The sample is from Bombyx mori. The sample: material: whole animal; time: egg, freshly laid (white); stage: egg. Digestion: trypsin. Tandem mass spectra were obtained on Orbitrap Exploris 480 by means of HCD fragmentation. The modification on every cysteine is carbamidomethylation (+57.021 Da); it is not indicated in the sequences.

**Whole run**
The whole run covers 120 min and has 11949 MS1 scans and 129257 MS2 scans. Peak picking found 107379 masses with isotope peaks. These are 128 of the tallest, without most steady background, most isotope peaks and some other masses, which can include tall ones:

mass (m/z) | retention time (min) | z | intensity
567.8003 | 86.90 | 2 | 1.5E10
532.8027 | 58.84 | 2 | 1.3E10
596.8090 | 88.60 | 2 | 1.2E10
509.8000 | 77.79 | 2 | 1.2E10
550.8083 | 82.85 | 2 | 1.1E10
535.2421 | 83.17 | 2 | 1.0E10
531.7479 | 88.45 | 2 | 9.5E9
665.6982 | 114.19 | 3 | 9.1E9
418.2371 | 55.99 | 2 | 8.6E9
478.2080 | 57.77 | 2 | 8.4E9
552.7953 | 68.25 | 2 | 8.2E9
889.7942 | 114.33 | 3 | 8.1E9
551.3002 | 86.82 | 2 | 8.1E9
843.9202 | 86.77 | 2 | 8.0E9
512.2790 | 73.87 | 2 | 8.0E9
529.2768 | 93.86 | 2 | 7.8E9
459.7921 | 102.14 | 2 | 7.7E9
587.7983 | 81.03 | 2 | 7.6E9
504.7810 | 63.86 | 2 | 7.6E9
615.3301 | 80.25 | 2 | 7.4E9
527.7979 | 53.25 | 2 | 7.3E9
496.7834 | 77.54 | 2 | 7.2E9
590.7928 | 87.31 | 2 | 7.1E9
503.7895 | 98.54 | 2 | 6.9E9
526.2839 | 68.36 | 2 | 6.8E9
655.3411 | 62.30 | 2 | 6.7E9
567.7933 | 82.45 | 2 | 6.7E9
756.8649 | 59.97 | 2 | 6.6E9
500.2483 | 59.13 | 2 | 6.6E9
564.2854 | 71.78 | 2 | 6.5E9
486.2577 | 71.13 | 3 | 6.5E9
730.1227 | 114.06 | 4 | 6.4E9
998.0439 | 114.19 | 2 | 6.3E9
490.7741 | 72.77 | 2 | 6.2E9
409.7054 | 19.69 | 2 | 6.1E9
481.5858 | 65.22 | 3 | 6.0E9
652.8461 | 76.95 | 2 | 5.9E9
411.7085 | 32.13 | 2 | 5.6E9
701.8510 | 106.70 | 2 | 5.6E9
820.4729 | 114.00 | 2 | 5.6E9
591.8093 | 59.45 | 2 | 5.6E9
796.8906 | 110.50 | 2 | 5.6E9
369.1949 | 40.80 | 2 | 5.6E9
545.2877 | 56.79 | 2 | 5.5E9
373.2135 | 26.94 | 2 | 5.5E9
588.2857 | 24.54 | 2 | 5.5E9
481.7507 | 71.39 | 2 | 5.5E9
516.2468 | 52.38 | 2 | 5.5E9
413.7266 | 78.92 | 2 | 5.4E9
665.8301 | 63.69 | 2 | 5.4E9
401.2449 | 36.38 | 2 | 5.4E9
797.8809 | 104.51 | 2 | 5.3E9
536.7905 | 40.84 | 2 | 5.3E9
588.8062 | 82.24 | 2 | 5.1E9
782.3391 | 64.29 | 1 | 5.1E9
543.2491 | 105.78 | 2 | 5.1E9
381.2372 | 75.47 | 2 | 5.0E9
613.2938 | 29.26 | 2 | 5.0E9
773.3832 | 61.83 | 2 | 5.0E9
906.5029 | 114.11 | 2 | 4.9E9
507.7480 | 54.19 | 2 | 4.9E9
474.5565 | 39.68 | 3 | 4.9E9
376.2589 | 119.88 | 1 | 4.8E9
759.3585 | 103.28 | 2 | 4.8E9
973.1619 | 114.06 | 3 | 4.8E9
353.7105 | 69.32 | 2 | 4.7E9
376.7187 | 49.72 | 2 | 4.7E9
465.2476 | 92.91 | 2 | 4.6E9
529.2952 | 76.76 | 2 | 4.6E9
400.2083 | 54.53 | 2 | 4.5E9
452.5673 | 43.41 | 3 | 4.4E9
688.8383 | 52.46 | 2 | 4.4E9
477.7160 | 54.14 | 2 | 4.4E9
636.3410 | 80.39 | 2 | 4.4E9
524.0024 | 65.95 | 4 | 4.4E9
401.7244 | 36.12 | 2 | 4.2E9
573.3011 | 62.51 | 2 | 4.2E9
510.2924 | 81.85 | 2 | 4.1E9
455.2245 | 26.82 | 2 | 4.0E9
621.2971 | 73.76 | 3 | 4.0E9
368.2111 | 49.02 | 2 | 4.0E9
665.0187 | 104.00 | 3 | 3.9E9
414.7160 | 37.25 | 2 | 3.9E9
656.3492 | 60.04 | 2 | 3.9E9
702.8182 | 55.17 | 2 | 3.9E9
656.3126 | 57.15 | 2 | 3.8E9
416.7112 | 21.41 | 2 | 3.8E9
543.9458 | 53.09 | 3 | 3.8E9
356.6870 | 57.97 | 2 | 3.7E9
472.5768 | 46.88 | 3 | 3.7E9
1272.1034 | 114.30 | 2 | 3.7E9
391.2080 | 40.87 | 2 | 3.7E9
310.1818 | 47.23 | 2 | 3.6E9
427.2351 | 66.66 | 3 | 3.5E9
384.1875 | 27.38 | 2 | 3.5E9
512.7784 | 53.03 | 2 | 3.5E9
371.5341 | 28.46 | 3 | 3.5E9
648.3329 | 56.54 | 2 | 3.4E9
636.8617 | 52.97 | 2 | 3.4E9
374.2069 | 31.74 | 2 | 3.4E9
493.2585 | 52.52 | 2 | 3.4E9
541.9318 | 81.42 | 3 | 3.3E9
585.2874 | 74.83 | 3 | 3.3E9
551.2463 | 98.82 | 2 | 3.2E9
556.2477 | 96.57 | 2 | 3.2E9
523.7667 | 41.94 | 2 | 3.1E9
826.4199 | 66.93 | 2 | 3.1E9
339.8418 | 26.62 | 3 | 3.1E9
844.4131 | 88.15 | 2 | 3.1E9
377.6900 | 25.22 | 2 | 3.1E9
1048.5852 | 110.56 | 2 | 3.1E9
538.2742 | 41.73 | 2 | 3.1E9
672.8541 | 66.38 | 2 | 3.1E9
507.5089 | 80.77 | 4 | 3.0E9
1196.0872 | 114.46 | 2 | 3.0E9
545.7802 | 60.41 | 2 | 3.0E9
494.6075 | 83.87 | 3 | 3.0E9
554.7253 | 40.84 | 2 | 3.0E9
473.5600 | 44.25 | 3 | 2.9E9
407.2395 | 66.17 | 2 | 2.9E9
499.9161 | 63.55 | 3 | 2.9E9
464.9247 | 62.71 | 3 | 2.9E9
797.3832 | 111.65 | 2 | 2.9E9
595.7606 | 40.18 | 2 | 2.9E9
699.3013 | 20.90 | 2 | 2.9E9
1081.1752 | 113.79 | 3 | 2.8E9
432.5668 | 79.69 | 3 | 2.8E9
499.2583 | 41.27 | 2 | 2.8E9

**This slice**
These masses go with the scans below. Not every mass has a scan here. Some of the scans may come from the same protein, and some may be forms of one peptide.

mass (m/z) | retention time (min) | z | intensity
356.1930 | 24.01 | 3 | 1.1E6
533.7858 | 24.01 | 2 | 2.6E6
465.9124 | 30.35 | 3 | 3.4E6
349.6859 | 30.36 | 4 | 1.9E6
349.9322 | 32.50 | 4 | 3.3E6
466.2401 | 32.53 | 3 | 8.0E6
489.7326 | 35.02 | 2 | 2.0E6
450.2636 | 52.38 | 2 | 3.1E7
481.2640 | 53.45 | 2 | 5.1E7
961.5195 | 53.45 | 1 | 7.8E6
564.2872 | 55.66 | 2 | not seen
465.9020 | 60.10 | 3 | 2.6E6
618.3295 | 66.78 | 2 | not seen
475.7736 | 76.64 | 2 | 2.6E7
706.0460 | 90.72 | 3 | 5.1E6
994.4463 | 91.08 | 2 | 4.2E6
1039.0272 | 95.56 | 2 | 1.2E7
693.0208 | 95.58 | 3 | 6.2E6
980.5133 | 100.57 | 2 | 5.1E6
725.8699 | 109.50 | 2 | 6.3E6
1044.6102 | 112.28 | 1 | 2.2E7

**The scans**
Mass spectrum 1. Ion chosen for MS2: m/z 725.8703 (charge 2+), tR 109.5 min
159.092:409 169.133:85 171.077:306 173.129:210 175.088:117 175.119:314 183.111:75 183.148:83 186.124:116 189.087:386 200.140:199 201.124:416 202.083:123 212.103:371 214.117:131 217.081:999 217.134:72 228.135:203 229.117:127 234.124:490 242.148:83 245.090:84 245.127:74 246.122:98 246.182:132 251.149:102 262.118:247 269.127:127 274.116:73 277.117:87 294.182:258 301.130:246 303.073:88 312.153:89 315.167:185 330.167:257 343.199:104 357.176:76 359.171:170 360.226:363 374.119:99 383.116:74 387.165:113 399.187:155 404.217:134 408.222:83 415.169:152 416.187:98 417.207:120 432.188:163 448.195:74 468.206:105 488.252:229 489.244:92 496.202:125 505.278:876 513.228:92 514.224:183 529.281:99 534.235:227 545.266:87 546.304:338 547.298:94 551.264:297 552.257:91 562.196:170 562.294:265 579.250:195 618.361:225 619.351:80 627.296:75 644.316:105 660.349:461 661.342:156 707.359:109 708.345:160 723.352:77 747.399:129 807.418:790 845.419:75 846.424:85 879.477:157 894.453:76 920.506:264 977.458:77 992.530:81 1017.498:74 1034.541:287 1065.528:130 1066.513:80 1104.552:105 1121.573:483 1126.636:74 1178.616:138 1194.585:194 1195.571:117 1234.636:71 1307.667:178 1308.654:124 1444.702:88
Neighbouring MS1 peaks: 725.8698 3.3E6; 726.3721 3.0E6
Possible peptides:
1. TDLSNLFNWNVK: 0.99
Fragment annotation: 159.092 imm W; 189.087 a2; 217.081 b2; 246.182 y2; 312.153 b3-18; 315.167 internal LSN; 330.167 b3; 343.199 y3-17; 360.226 y3; 399.187 b4-18; 404.217 y6^2; 489.244 internal NLFN; 513.228 b5-18; 514.224 b5-17; 529.281 y4-17; 546.304 y4; 627.296 b6-17; 644.316 b6; 660.349 y5; 807.418 y6; 920.506 y7; 1017.498 y8-17; 1034.541 y8; 1104.552 y9-17; 1121.573 y9
Looks chimeric with: NFELNIHLEGNFELTGATR, 3+, precursor 725.70. Ions: 175.119 y1; 262.118 b2; 505.278 y5; 618.361 y6; 747.399 y7; 1065.528 y10; 1194.585 y11; 1307.667 y12

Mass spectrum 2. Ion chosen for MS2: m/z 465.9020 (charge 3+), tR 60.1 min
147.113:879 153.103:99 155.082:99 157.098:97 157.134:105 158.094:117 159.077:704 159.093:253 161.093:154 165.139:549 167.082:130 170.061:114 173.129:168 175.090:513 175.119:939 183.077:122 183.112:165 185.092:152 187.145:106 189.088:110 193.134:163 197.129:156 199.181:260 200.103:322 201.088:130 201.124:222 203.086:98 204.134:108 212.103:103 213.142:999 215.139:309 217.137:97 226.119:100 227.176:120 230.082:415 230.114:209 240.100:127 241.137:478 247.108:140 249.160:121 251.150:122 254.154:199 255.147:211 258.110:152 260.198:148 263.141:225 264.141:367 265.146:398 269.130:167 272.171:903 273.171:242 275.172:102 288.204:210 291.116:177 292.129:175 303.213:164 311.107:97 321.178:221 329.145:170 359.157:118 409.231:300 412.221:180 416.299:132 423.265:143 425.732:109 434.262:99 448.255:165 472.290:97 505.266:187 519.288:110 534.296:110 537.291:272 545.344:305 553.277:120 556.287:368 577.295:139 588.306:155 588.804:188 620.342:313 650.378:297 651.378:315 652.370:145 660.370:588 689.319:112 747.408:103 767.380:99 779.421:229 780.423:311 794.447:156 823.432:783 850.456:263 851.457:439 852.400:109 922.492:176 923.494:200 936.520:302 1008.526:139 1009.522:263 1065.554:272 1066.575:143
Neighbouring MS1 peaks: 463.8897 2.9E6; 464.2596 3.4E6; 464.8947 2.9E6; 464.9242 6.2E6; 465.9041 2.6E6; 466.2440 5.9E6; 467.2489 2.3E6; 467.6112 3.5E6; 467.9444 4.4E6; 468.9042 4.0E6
Possible peptides:
1. MAQEIYDEIKR: 0.99
Fragment annotation: 158.094 y1-17; 175.090 a2; 175.119 y1; 203.086 b2; 273.171 y4^2; 303.213 y2; 329.145 internal AQE; 412.221 y6^2; 416.299 y3; 545.344 y4; 588.306 y9-18^2; 588.804 y9-17^2; 660.370 y5; 823.432 y6; 936.520 y7; 1065.554 y8
Looks chimeric with: SAILSAAELQHPR, 3+, precursor 464.92. Ions: 159.077 b2; 272.171 y2; 409.231 y3; 537.291 y4; 650.378 y5; 779.421 y6; 850.456 y7; 1008.526 y9

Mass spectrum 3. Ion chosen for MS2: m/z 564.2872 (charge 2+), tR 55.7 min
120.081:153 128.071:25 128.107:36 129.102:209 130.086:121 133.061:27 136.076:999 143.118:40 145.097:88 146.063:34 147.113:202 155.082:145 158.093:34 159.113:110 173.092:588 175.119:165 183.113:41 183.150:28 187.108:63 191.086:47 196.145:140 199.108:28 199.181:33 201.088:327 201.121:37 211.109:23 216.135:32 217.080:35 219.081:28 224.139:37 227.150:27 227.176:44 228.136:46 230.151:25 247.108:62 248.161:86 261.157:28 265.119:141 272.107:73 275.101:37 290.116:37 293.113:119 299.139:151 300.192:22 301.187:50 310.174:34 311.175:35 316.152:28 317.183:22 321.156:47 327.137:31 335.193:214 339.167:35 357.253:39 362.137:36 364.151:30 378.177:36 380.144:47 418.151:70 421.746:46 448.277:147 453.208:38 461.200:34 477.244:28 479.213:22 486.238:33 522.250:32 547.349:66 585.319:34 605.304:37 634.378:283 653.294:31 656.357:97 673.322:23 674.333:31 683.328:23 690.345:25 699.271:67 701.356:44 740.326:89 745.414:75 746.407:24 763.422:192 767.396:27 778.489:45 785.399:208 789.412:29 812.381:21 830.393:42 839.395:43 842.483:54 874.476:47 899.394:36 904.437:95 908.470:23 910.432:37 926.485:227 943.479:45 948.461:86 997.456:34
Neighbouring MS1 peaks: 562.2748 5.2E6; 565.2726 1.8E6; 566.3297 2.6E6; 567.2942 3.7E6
Possible peptides:
1. AEYESVLSTK isolated at M+1: 0.99
Fragment annotation: 129.102 y1-18; 130.086 y1-17; 136.076 imm Y; 147.113 y1; 159.113 internal SV-28; 173.092 a2; 187.108 internal SV; 201.088 b2; 217.080 internal ES; 230.151 y2-18; 248.161 y2; 265.119 internal EY-28; 275.101 internal EY-18; 293.113 internal EY; 300.192 internal SVL; 316.152 internal ESV; 317.183 y3-18; 335.193 y3; 362.137 internal YES-18; 364.151 b3; 380.144 internal YES; 448.277 y4; 479.213 internal YESV; 547.349 y5; 634.378 y6; 745.414 y7-18; 763.422 y7; 908.470 y8-18; 926.485 y8

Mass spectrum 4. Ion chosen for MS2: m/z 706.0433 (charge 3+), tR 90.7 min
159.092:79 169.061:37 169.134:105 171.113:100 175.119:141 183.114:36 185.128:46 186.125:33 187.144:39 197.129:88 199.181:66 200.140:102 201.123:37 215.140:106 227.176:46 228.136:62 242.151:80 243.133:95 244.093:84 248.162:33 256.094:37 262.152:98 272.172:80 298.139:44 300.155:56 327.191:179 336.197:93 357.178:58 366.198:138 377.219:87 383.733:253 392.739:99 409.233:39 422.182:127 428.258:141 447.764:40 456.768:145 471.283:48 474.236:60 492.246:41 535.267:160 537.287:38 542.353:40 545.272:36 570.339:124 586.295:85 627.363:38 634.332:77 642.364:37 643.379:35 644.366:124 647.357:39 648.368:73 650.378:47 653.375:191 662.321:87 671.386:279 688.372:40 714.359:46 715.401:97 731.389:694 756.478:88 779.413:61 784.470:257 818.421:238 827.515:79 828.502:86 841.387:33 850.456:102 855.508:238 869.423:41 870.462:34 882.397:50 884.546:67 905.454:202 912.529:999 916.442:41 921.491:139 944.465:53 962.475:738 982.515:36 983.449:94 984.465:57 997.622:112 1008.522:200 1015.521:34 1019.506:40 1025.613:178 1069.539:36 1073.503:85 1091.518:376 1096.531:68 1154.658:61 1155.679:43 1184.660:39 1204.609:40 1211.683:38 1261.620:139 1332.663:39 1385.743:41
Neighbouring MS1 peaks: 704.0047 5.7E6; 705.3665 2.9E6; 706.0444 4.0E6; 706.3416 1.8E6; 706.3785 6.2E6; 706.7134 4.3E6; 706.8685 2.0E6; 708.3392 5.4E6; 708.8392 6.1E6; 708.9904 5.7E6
Possible peptides:
1. RGGVTVTLAGLEGSSPVLCSR: 0.99
Fragment annotation: 169.134 internal PV-28; 171.113 internal GL; 175.119 y1; 183.114 internal VT-18; 185.128 internal LA; 187.144 internal TL-28; 197.129 internal PV; 201.123 internal VT; 215.140 internal TL; 242.151 internal LAG; 243.133 internal LE; 262.152 y2; 300.155 internal GLE; 327.191 b7-18^2; 336.197 b7^2; 357.178 internal GLEG; 366.198 y6^2; 383.733 b8-18^2; 392.739 b8^2; 422.182 y3; 428.258 b9^2; 447.764 b10-18^2; 456.768 b10^2; 535.267 y4; 570.339 b6; 634.332 y5; 653.375 b7-18; 671.386 b7; 714.359 y6-17; 731.389 y6; 756.478 a8; 784.470 b8; 818.421 y7; 827.515 a9; 855.508 b9; 905.454 y8; 912.529 b10; 944.465 y9-18; 962.475 y9; 997.622 a11; 1025.613 b11; 1073.503 y10-18; 1091.518 y10; 1154.658 b12; 1204.609 y11; 1211.683 b13; 1261.620 y12; 1332.663 y13; 1385.743 b15

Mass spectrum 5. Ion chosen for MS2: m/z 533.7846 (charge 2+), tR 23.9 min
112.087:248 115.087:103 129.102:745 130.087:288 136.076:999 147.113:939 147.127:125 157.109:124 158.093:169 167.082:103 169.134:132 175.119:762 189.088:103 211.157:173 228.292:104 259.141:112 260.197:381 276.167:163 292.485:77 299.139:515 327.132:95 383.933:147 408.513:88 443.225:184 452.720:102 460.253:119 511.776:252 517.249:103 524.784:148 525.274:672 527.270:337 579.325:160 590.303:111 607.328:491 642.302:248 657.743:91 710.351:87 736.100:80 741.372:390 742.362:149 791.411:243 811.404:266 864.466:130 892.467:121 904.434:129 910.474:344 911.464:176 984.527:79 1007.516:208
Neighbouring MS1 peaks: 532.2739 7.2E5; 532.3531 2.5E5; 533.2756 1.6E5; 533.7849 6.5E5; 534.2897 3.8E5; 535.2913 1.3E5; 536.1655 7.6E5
Possible peptides:
1. RVTSYPSTR: 0.99
Fragment annotation: 112.087 imm R-17; 136.076 imm Y; 157.109 y1-18; 158.093 y1-17; 175.119 y1; 189.088 internal TS; 259.141 y2-17; 276.167 y2; 443.225 y4-17; 460.253 y4; 524.784 precursor-18^2; 525.274 precursor-17^2; 590.303 b5-17; 607.328 b5; 710.351 y6; 791.411 b7; 811.404 y7; 864.466 a8; 892.467 b8; 910.474 y8

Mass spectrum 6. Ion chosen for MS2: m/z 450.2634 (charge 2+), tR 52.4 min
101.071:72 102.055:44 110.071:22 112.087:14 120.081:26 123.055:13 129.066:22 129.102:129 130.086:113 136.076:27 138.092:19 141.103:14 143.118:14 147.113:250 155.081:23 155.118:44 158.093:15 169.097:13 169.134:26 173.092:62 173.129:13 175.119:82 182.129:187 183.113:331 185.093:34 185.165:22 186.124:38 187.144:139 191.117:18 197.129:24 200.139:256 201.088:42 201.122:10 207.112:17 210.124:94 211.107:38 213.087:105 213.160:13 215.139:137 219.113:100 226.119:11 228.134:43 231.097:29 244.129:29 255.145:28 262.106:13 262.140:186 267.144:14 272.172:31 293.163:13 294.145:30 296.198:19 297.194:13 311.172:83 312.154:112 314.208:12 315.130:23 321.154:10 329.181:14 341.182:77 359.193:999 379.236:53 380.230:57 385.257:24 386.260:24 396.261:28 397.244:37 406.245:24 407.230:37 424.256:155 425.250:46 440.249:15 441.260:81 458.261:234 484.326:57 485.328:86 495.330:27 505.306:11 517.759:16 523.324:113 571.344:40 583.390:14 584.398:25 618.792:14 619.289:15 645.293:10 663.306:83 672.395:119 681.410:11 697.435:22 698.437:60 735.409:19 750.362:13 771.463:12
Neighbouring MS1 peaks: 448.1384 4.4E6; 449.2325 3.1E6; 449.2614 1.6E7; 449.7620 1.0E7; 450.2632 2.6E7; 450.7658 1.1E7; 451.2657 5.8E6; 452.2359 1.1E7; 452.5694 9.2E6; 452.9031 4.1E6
Possible peptides:
1. QVTLVPDK: 0.99
Fragment annotation: 101.071 a1; 129.102 y1-18; 130.086 y1-17; 147.113 y1; 169.134 internal VP-28; 173.129 internal VT-28; 183.113 internal VT-18; 185.093 internal PD-28; 185.165 internal LV-28; 187.144 internal TL-28; 197.129 internal VP; 200.139 a2; 201.122 internal VT; 210.124 b2-18; 211.107 b2-17; 213.087 internal PD; 213.160 internal LV; 215.139 internal TL; 228.134 b2; 244.129 y2-18; 262.140 y2; 296.198 internal VTL-18; 311.172 b3-18; 312.154 b3-17; 314.208 internal VTL; 329.181 b3; 341.182 y3-18; 359.193 y3; 424.256 b4-18; 440.249 y4-18; 441.260 precursor-18^2; 458.261 y4; 523.324 b5-18; 571.344 y5; 672.395 y6; 735.409 b7-18; 771.463 y7
Looks chimeric with: AENVVLPR, 2+, precursor 449.26. Ions: 175.119 y1; 201.088 b2; 272.172 y2; 315.130 b3; 385.257 y3; 484.326 y4; 583.390 y5; 697.435 y6

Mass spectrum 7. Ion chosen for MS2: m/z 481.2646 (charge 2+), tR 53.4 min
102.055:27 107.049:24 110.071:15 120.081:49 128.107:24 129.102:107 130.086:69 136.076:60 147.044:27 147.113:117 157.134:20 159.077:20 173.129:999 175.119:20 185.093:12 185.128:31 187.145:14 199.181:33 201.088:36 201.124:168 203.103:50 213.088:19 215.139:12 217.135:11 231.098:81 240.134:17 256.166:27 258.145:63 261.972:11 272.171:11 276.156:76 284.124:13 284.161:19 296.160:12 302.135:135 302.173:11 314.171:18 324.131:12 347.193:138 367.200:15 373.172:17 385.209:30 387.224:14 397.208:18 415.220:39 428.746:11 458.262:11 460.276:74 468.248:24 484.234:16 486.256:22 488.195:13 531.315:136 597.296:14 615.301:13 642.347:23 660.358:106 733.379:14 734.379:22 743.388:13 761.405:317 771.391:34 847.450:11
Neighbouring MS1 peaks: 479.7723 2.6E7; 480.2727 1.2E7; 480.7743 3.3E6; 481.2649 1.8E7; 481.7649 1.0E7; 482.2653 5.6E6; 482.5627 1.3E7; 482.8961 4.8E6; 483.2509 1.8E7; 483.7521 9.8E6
Possible peptides:
1. SLTEALAEK: 0.99
Fragment annotation: 102.055 imm E; 129.102 y1-18; 130.086 y1-17; 147.113 y1; 157.134 internal AL-28; 173.129 a2; 185.128 internal AL; 187.145 internal LT-28; 201.088 internal EA; 201.124 b2; 203.103 internal TE-28; 213.088 internal TE-18; 215.139 internal LT; 231.098 internal TE; 256.166 internal ALA; 258.145 y2-18; 276.156 y2; 284.124 internal TEA-18; 284.161 b3-18; 296.160 internal EAL-18; 302.135 internal TEA; 302.173 b3; 314.171 internal EAL; 347.193 y3; 385.209 internal EALA; 415.220 internal LTEA; 428.746 y8-18^2; 460.276 y4; 531.315 y5; 642.347 y6-18; 660.358 y6; 743.388 y7-18; 761.405 y7

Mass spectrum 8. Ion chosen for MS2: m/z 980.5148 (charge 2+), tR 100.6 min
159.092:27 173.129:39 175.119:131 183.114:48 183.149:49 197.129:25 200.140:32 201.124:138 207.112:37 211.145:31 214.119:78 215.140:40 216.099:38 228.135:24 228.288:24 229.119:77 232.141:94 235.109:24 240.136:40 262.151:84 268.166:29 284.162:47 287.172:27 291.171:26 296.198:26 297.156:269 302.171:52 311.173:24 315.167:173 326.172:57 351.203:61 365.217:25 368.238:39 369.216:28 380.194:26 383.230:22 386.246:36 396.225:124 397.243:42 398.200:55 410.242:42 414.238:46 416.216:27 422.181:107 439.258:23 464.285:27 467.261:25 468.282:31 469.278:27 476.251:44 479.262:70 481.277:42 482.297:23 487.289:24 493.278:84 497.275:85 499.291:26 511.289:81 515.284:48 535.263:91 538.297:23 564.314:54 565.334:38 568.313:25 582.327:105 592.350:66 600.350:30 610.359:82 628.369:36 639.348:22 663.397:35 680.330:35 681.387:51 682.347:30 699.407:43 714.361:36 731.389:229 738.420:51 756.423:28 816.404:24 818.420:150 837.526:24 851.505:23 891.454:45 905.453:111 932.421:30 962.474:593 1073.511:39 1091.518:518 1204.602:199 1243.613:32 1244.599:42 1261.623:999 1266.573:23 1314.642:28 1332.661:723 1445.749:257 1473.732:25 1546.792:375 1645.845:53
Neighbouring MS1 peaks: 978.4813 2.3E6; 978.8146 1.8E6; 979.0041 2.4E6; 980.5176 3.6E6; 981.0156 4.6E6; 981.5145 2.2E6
Against scan 4, the neutral mass is about 156.09 Da lighter. Shared peaks include scan 4's y6, y7, y8, y9, y10, y11, y12 and y13. Moved by the same mass: scan 4's b6 to 414.238 (b5 here), b7 to 515.284 (b6 here), b8 to 628.369 (b7 here), b9 to 699.407 (b8 here), b10 to 756.423 (b9 here).
Possible peptides:
1. GGVTVTLAGLEGSSPVLCSR: 0.99
Fragment annotation: 173.129 internal VT-28; 175.119 y1; 183.114 internal VT-18; 197.129 internal PV; 201.124 internal VT; 214.119 b3; 215.140 internal TL; 262.151 y2; 284.162 internal SPV; 287.172 a4; 297.156 b4-18; 302.171 internal TVT; 315.167 b4; 396.225 b5-18; 397.243 internal SPVL; 414.238 b5; 422.181 y3; 487.289 a6; 497.275 b6-18; 515.284 b6; 535.263 y4; 610.359 b7-18; 628.369 b7; 699.407 b8; 714.361 y6-17; 731.389 y6; 738.420 b9-18; 756.423 b9; 818.420 y7; 851.505 b10-18; 905.453 y8; 962.474 y9; 1073.511 y10-18; 1091.518 y10; 1204.602 y11; 1243.613 y12-18; 1244.599 y12-17; 1261.623 y12; 1314.642 y13-18; 1332.661 y13; 1445.749 y14; 1546.792 y15

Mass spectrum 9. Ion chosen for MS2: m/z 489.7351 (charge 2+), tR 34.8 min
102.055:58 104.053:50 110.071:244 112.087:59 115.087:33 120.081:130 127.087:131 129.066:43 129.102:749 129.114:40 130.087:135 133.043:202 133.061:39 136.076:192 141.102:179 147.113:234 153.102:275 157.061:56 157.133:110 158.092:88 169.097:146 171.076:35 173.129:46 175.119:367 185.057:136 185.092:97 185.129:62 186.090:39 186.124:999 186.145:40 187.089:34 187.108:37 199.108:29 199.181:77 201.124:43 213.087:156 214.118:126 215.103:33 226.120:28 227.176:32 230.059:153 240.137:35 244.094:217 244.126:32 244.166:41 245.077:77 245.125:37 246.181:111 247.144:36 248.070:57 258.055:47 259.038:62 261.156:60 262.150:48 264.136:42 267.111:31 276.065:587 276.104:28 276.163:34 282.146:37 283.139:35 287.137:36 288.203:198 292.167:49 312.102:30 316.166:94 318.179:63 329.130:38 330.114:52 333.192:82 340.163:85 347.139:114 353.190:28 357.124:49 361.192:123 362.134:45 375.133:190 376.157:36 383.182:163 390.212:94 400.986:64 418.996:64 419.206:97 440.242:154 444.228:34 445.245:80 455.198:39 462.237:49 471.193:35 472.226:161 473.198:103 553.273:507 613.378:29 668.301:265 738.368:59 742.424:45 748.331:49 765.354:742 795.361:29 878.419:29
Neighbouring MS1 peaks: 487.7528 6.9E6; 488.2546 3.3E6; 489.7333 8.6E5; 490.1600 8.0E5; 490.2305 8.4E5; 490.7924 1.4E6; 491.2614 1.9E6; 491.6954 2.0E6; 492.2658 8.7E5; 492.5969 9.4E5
Possible peptides:
1. NVPDYGASR: 0.99
Fragment annotation: 112.087 imm R-17; 129.114 imm R; 136.076 imm Y; 158.092 y1-17; 175.119 y1; 186.124 a2; 214.118 b2; 245.125 y2-17; 262.150 y2; 316.166 y3-17; 333.192 y3; 383.182 y7^2; 390.212 y4; 553.273 y5; 668.301 y6; 748.331 y7-17; 765.354 y7

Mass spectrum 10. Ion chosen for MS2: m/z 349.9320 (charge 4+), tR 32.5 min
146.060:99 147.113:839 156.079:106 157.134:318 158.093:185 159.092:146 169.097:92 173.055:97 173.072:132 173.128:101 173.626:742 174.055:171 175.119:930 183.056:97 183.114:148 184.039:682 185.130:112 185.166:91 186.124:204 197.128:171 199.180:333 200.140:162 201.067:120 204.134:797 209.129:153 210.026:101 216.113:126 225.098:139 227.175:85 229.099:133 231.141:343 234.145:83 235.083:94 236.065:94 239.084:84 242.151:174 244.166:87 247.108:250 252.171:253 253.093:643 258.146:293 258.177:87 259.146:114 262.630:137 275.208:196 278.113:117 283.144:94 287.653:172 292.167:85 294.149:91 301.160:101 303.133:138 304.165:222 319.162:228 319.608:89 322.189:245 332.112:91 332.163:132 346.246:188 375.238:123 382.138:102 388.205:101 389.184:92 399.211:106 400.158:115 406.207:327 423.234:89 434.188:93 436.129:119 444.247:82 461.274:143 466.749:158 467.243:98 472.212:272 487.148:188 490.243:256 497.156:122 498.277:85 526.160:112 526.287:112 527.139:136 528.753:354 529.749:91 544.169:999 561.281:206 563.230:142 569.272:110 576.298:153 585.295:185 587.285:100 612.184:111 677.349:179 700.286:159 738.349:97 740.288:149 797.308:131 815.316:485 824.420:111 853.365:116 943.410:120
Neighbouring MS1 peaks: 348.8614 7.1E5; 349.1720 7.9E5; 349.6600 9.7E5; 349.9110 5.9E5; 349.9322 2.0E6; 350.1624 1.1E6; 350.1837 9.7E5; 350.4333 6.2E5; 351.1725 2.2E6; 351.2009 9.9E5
Possible peptides:
1. VGALLKDHEDN[+0.9840]GK: 0.99
Fragment annotation: 147.113 y1; 186.124 y2-18; 200.140 a3; 204.134 y2; 242.151 internal GAL; 319.162 y3; 382.138 internal DHE; 434.188 y4; 472.212 y8^2; 528.753 y9^2; 563.230 y5; 585.295 y10^2; 700.286 y6; 797.308 y7-18; 815.316 y7; 943.410 y8

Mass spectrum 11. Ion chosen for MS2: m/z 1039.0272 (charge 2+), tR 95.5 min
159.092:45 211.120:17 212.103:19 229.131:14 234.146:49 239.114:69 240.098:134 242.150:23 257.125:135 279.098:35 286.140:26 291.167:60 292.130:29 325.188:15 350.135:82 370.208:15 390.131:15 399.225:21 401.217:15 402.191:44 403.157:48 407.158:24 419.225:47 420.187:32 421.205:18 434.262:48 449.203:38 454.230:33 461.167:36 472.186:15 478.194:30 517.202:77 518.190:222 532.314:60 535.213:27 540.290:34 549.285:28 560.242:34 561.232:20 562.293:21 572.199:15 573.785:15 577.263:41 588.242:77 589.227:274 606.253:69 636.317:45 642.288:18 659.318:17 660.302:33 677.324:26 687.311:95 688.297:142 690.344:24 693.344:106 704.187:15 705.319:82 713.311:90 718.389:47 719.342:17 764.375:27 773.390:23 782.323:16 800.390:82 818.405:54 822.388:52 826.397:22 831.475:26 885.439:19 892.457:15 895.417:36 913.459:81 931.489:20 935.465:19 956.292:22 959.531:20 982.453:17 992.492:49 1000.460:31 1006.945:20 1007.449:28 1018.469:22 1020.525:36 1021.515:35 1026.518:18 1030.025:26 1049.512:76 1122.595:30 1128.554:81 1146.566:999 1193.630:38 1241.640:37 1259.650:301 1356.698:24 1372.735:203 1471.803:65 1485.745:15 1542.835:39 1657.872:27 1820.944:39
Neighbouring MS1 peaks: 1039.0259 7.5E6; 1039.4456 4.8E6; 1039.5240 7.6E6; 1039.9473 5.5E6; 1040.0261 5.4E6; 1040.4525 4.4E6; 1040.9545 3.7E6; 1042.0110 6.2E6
Possible peptides:
1. QQYDAVILPGGLEGSDSLSK: 0.99
Fragment annotation: 212.103 internal PGG; 229.131 a2; 234.146 y2; 239.114 b2-18; 240.098 b2-17; 257.125 b2; 279.098 internal YD; 286.140 internal DAV; 292.130 internal QY; 325.188 internal LPGG; 350.135 internal YDA; 399.225 internal DAVI; 403.157 b3-17; 407.158 internal QYD; 420.187 b3; 434.262 y4; 449.203 internal YDAV; 454.230 internal PGGLE; 478.194 internal QYDA; 517.202 b4-18; 518.190 b4-17; 535.213 b4; 549.285 y5; 573.785 y12^2; 588.242 b5-18; 589.227 b5-17; 606.253 b5; 636.317 y6; 677.324 a6; 687.311 b6-18; 688.297 b6-17; 693.344 y7; 705.319 b6; 800.390 b7-18; 818.405 b7; 822.388 y8; 931.489 b8; 935.465 y9; 992.492 y10; 1030.025 precursor-18^2; 1049.512 y11; 1128.554 y12-18; 1146.566 y12; 1241.640 y13-18; 1259.650 y13; 1372.735 y14; 1471.803 y15; 1542.835 y16; 1657.872 y17; 1820.944 y18

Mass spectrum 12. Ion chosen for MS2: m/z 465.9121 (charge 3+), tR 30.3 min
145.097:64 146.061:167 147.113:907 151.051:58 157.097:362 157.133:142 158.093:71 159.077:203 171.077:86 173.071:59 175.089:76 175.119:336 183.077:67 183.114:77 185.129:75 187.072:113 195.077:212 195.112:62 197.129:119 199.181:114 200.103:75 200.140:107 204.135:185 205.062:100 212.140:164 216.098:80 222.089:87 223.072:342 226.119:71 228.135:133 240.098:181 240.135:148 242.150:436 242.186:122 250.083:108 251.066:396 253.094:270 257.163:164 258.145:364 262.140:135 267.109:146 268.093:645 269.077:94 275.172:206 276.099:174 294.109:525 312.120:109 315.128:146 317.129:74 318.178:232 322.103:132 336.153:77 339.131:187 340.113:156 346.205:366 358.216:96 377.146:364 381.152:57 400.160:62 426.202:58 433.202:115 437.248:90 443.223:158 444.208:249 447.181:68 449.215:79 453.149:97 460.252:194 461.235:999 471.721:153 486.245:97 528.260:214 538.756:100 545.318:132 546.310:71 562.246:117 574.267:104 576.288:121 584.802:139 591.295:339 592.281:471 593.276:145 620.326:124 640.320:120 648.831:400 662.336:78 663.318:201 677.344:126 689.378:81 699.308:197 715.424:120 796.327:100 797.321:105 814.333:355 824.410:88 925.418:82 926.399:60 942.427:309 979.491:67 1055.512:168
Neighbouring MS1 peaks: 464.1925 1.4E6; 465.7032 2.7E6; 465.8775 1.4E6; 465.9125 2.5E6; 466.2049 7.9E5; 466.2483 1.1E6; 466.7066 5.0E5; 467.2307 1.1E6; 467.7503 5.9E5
Against scan 10, this peptide measures about 0.98 Da lighter. Recurring here: that scan's y1 and y2. Moved by the same mass: that scan's y3 to 318.178, y4 to 433.202, y5 to 562.246, y6 to 699.308, y7 to 814.333.
Possible peptides:
1. VGALLKDHEDNGK: 0.99
Fragment annotation: 147.113 y1; 157.097 b2; 200.140 a3; 204.135 y2; 228.135 b3; 242.150 internal GAL; 318.178 y3; 433.202 y4; 471.721 y8^2; 528.260 y9^2; 562.246 y5; 576.288 y10-17^2; 584.802 y10^2; 620.326 y11^2; 640.320 y12-17^2; 648.831 y12^2; 699.308 y6; 796.327 y7-18; 814.333 y7; 942.427 y8; 1055.512 y9

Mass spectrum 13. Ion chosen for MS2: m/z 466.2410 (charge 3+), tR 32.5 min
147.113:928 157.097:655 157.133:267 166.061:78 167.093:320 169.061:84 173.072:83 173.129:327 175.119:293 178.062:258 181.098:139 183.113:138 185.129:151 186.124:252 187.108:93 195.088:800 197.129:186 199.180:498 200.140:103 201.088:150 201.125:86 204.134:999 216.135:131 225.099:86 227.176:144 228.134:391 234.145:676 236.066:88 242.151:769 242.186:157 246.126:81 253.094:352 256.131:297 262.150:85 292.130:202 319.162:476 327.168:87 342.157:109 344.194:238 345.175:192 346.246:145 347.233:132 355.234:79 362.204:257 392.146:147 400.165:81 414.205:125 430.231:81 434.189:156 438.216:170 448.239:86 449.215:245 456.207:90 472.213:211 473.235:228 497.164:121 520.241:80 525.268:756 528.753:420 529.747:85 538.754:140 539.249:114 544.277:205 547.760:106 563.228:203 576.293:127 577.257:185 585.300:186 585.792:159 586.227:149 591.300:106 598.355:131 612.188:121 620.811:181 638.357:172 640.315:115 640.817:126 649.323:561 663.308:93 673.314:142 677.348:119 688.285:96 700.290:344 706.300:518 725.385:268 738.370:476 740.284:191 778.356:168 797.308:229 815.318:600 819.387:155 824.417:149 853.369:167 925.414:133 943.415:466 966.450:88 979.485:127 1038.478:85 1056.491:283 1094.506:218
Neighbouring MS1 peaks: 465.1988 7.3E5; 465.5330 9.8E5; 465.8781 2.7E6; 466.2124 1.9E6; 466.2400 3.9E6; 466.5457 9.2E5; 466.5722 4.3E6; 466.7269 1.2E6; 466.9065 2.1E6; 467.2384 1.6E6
The same neutral mass as scan 10, in a different charge state and at about the same time. Recurring here: that scan's y4, y5, y6, y7, y8, y8^2, y9^2 and y10^2.
Possible peptides:
1. VGALLKDHEDN[+0.9840]GK: 0.99
Fragment annotation: 147.113 y1; 157.097 b2; 186.124 y2-18; 187.108 y2-17; 200.140 a3; 204.134 y2; 228.134 b3; 242.151 internal GAL; 319.162 y3; 355.234 internal GALL; 434.189 y4; 472.213 y8^2; 497.164 internal DHED; 520.241 y9-17^2; 528.753 y9^2; 563.228 y5; 576.293 y10-18^2; 585.300 y10^2; 620.811 y11^2; 640.315 y12-18^2; 640.817 y12-17^2; 649.323 y12^2; 700.290 y6; 797.308 y7-18; 815.318 y7; 943.415 y8; 1038.478 y9-18; 1056.491 y9

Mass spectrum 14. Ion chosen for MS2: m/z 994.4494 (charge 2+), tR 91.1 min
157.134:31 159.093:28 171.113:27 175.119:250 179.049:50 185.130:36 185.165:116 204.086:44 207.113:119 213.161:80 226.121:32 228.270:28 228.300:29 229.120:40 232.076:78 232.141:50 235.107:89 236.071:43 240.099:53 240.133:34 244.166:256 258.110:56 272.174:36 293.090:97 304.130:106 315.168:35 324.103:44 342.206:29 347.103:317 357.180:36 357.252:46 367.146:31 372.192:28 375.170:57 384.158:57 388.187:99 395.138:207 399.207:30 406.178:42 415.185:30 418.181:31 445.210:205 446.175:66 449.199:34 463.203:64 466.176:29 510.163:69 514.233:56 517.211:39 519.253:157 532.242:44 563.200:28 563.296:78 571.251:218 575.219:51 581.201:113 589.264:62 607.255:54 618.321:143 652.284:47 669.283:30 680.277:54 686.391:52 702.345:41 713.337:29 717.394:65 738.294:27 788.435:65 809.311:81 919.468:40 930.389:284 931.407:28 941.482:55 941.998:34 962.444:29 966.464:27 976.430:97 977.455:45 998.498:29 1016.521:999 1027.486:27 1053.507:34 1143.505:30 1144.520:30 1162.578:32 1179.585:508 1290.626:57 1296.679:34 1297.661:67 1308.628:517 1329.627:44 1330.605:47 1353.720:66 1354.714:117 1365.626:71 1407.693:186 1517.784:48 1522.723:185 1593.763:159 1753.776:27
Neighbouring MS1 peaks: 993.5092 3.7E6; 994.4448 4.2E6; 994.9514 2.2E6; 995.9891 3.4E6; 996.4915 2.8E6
Possible peptides:
1. AYCADVEYPMAVVGTADR: 0.99
Fragment annotation: 171.113 internal AV; 175.119 y1; 207.113 a2; 229.120 internal VE; 232.076 internal CA; 235.107 b2; 324.103 internal YC; 347.103 internal CAD; 367.146 a3; 395.138 b3; 399.207 internal PMAV; 415.185 internal ADVE; 463.203 internal YPMA; 466.176 b4; 510.163 internal YCAD; 519.253 y5; 581.201 b5; 618.321 y6; 680.277 b6; 717.394 y7; 788.435 y8; 809.311 b7; 919.468 y9; 1016.521 y10; 1179.585 y11; 1290.626 y12-18; 1308.628 y12; 1407.693 y13; 1522.723 y14; 1593.763 y15; 1753.776 y16

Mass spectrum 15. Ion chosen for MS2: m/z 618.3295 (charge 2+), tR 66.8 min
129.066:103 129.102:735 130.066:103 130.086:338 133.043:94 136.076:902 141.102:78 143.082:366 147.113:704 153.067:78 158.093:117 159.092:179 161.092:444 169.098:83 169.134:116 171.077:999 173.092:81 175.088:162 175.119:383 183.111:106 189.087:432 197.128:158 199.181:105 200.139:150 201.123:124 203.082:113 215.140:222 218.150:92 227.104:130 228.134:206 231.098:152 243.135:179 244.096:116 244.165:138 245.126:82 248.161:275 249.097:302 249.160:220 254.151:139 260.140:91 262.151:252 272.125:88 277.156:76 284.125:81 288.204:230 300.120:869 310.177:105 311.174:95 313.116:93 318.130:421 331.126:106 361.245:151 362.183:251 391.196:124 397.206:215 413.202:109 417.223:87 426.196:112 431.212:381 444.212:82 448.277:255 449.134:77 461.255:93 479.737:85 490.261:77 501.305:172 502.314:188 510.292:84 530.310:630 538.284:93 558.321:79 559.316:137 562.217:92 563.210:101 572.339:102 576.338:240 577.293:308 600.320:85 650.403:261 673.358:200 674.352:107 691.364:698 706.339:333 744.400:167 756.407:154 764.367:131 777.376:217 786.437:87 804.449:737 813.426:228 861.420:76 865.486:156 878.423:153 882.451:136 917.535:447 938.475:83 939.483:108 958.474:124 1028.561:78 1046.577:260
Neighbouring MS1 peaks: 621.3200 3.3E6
Possible peptides:
1. STELLDQSLTK isolated at M+1: 0.99
Fragment annotation: 129.102 y1-18; 130.086 y1-17; 147.113 y1; 161.092 a2; 171.077 b2-18; 189.087 b2; 248.161 y2; 300.120 b3-18; 313.116 internal DQS-18; 318.130 b3; 331.126 internal DQS; 361.245 y3; 413.202 b4-18; 431.212 b4; 444.212 internal LDQS; 448.277 y4; 558.321 y5-18; 576.338 y5; 673.358 y6-18; 691.364 y6; 786.437 y7-18; 804.449 y7; 917.535 y8; 1028.561 y9-18; 1046.577 y9

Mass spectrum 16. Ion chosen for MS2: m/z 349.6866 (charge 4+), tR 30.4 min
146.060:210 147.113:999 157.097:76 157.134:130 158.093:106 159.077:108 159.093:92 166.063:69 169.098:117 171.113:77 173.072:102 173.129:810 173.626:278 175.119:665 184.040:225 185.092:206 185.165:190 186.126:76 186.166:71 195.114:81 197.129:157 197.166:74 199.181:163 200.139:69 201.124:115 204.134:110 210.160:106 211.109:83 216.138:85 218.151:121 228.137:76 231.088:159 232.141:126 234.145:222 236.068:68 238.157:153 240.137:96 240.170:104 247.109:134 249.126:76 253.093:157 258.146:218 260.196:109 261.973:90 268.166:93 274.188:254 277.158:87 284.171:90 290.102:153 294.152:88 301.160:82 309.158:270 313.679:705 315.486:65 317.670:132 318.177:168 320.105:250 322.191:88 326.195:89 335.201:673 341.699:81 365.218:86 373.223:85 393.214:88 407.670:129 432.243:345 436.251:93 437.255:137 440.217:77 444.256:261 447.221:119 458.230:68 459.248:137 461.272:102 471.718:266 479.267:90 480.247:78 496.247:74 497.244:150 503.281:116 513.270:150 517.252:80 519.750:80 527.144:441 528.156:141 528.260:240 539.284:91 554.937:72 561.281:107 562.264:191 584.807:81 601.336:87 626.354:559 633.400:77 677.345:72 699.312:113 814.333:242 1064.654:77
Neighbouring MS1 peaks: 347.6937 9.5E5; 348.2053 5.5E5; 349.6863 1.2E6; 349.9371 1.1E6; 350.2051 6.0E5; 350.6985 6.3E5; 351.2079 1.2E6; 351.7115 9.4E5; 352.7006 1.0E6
Same neutral mass as scan 12, in a different charge state and at about the same time. The peaks in common include that scan's y1, y2, y3, y6, y7, y8^2, y9^2 and y10^2.
Possible peptides:
1. VGALLKDHEDNGK: 0.99
Fragment annotation: 147.113 y1; 157.097 b2; 200.139 a3; 204.134 y2; 228.137 b3; 318.177 y3; 407.670 y7^2; 471.718 y8^2; 519.750 y9-17^2; 528.260 y9^2; 584.807 y10^2; 699.312 y6; 814.333 y7

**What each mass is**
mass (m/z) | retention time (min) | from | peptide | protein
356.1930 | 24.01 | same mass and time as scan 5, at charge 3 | RVTSYPSTR | DJ-1/PfpI domain-containing protein (A0A8R2GA95)
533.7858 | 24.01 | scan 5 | RVTSYPSTR | DJ-1/PfpI domain-containing protein (A0A8R2GA95)
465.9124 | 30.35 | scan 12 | VGALLKDHEDNGK | DJ-1/PfpI domain-containing protein (A0A8R2GA95)
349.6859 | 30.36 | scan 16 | VGALLKDHEDNGK | DJ-1/PfpI domain-containing protein (A0A8R2GA95)
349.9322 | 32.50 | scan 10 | VGALLKDHEDN[+0.9840]GK | DJ-1/PfpI domain-containing protein (A0A8R2GA95)
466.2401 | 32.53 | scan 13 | VGALLKDHEDN[+0.9840]GK | DJ-1/PfpI domain-containing protein (A0A8R2GA95)
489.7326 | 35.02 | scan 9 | NVPDYGASR | Signal peptidase complex subunit 3 (Q1HQ14)
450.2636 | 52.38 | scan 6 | QVTLVPDK | DJ-1/PfpI domain-containing protein (A0A8R2GA95)
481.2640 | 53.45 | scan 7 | SLTEALAEK | DJ-1/PfpI domain-containing protein (A0A8R2GA95)
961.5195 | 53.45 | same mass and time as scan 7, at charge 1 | SLTEALAEK | DJ-1/PfpI domain-containing protein (A0A8R2GA95)
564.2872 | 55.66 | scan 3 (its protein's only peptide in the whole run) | AEYESVLSTK isolated at M+1 | Akirin protein (H6WS69) (rests on one peptide)
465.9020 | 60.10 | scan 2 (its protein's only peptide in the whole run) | MAQEIYDEIKR | Akirin protein (H6WS69) (rests on one peptide)
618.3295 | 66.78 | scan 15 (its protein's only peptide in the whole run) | STELLDQSLTK isolated at M+1 | mRNA export protein (Q2F5M2) (rests on one peptide)
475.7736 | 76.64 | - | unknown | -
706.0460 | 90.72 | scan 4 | RGGVTVTLAGLEGSSPVLCSR | DJ-1/PfpI domain-containing protein (A0A8R2GA95)
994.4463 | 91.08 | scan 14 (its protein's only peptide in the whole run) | AYCADVEYPMAVVGTADR | mRNA export protein (Q2F5M2) (rests on one peptide)
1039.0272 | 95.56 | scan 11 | QQYDAVILPGGLEGSDSLSK | DJ-1/PfpI domain-containing protein (A0A8R2GA95)
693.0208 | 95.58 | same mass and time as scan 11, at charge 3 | QQYDAVILPGGLEGSDSLSK | DJ-1/PfpI domain-containing protein (A0A8R2GA95)
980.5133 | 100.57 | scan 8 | GGVTVTLAGLEGSSPVLCSR | DJ-1/PfpI domain-containing protein (A0A8R2GA95)
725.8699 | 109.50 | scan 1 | TDLSNLFNWNVK | Signal peptidase complex subunit 3 (Q1HQ14)
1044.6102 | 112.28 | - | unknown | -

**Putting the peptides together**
- Scans 1 and 9: 2 peptides of Signal peptidase complex subunit 3 (778464, Q1HQ14). These scans cover residues 50-58 and 72-83 of its 179 residues.
- Scans 2 and 3: 2 peptides of Akirin protein (100862827, H6WS69). These scans cover residues 63-73 and 141-150 of its 195 residues.
- Scans 4, 5, 6, 7, 8, 10, 11, 12, 13 and 16: 7 peptides of DJ-1/PfpI domain-containing protein (100422789, A0A8R2GA95). These scans cover residues 57-114, 118-130 and 152-160 of its 220 residues.
- Scans 14 and 15: 2 peptides of mRNA export protein (692969, Q2F5M2). These scans cover residues 159-176 and 295-305 of its 353 residues.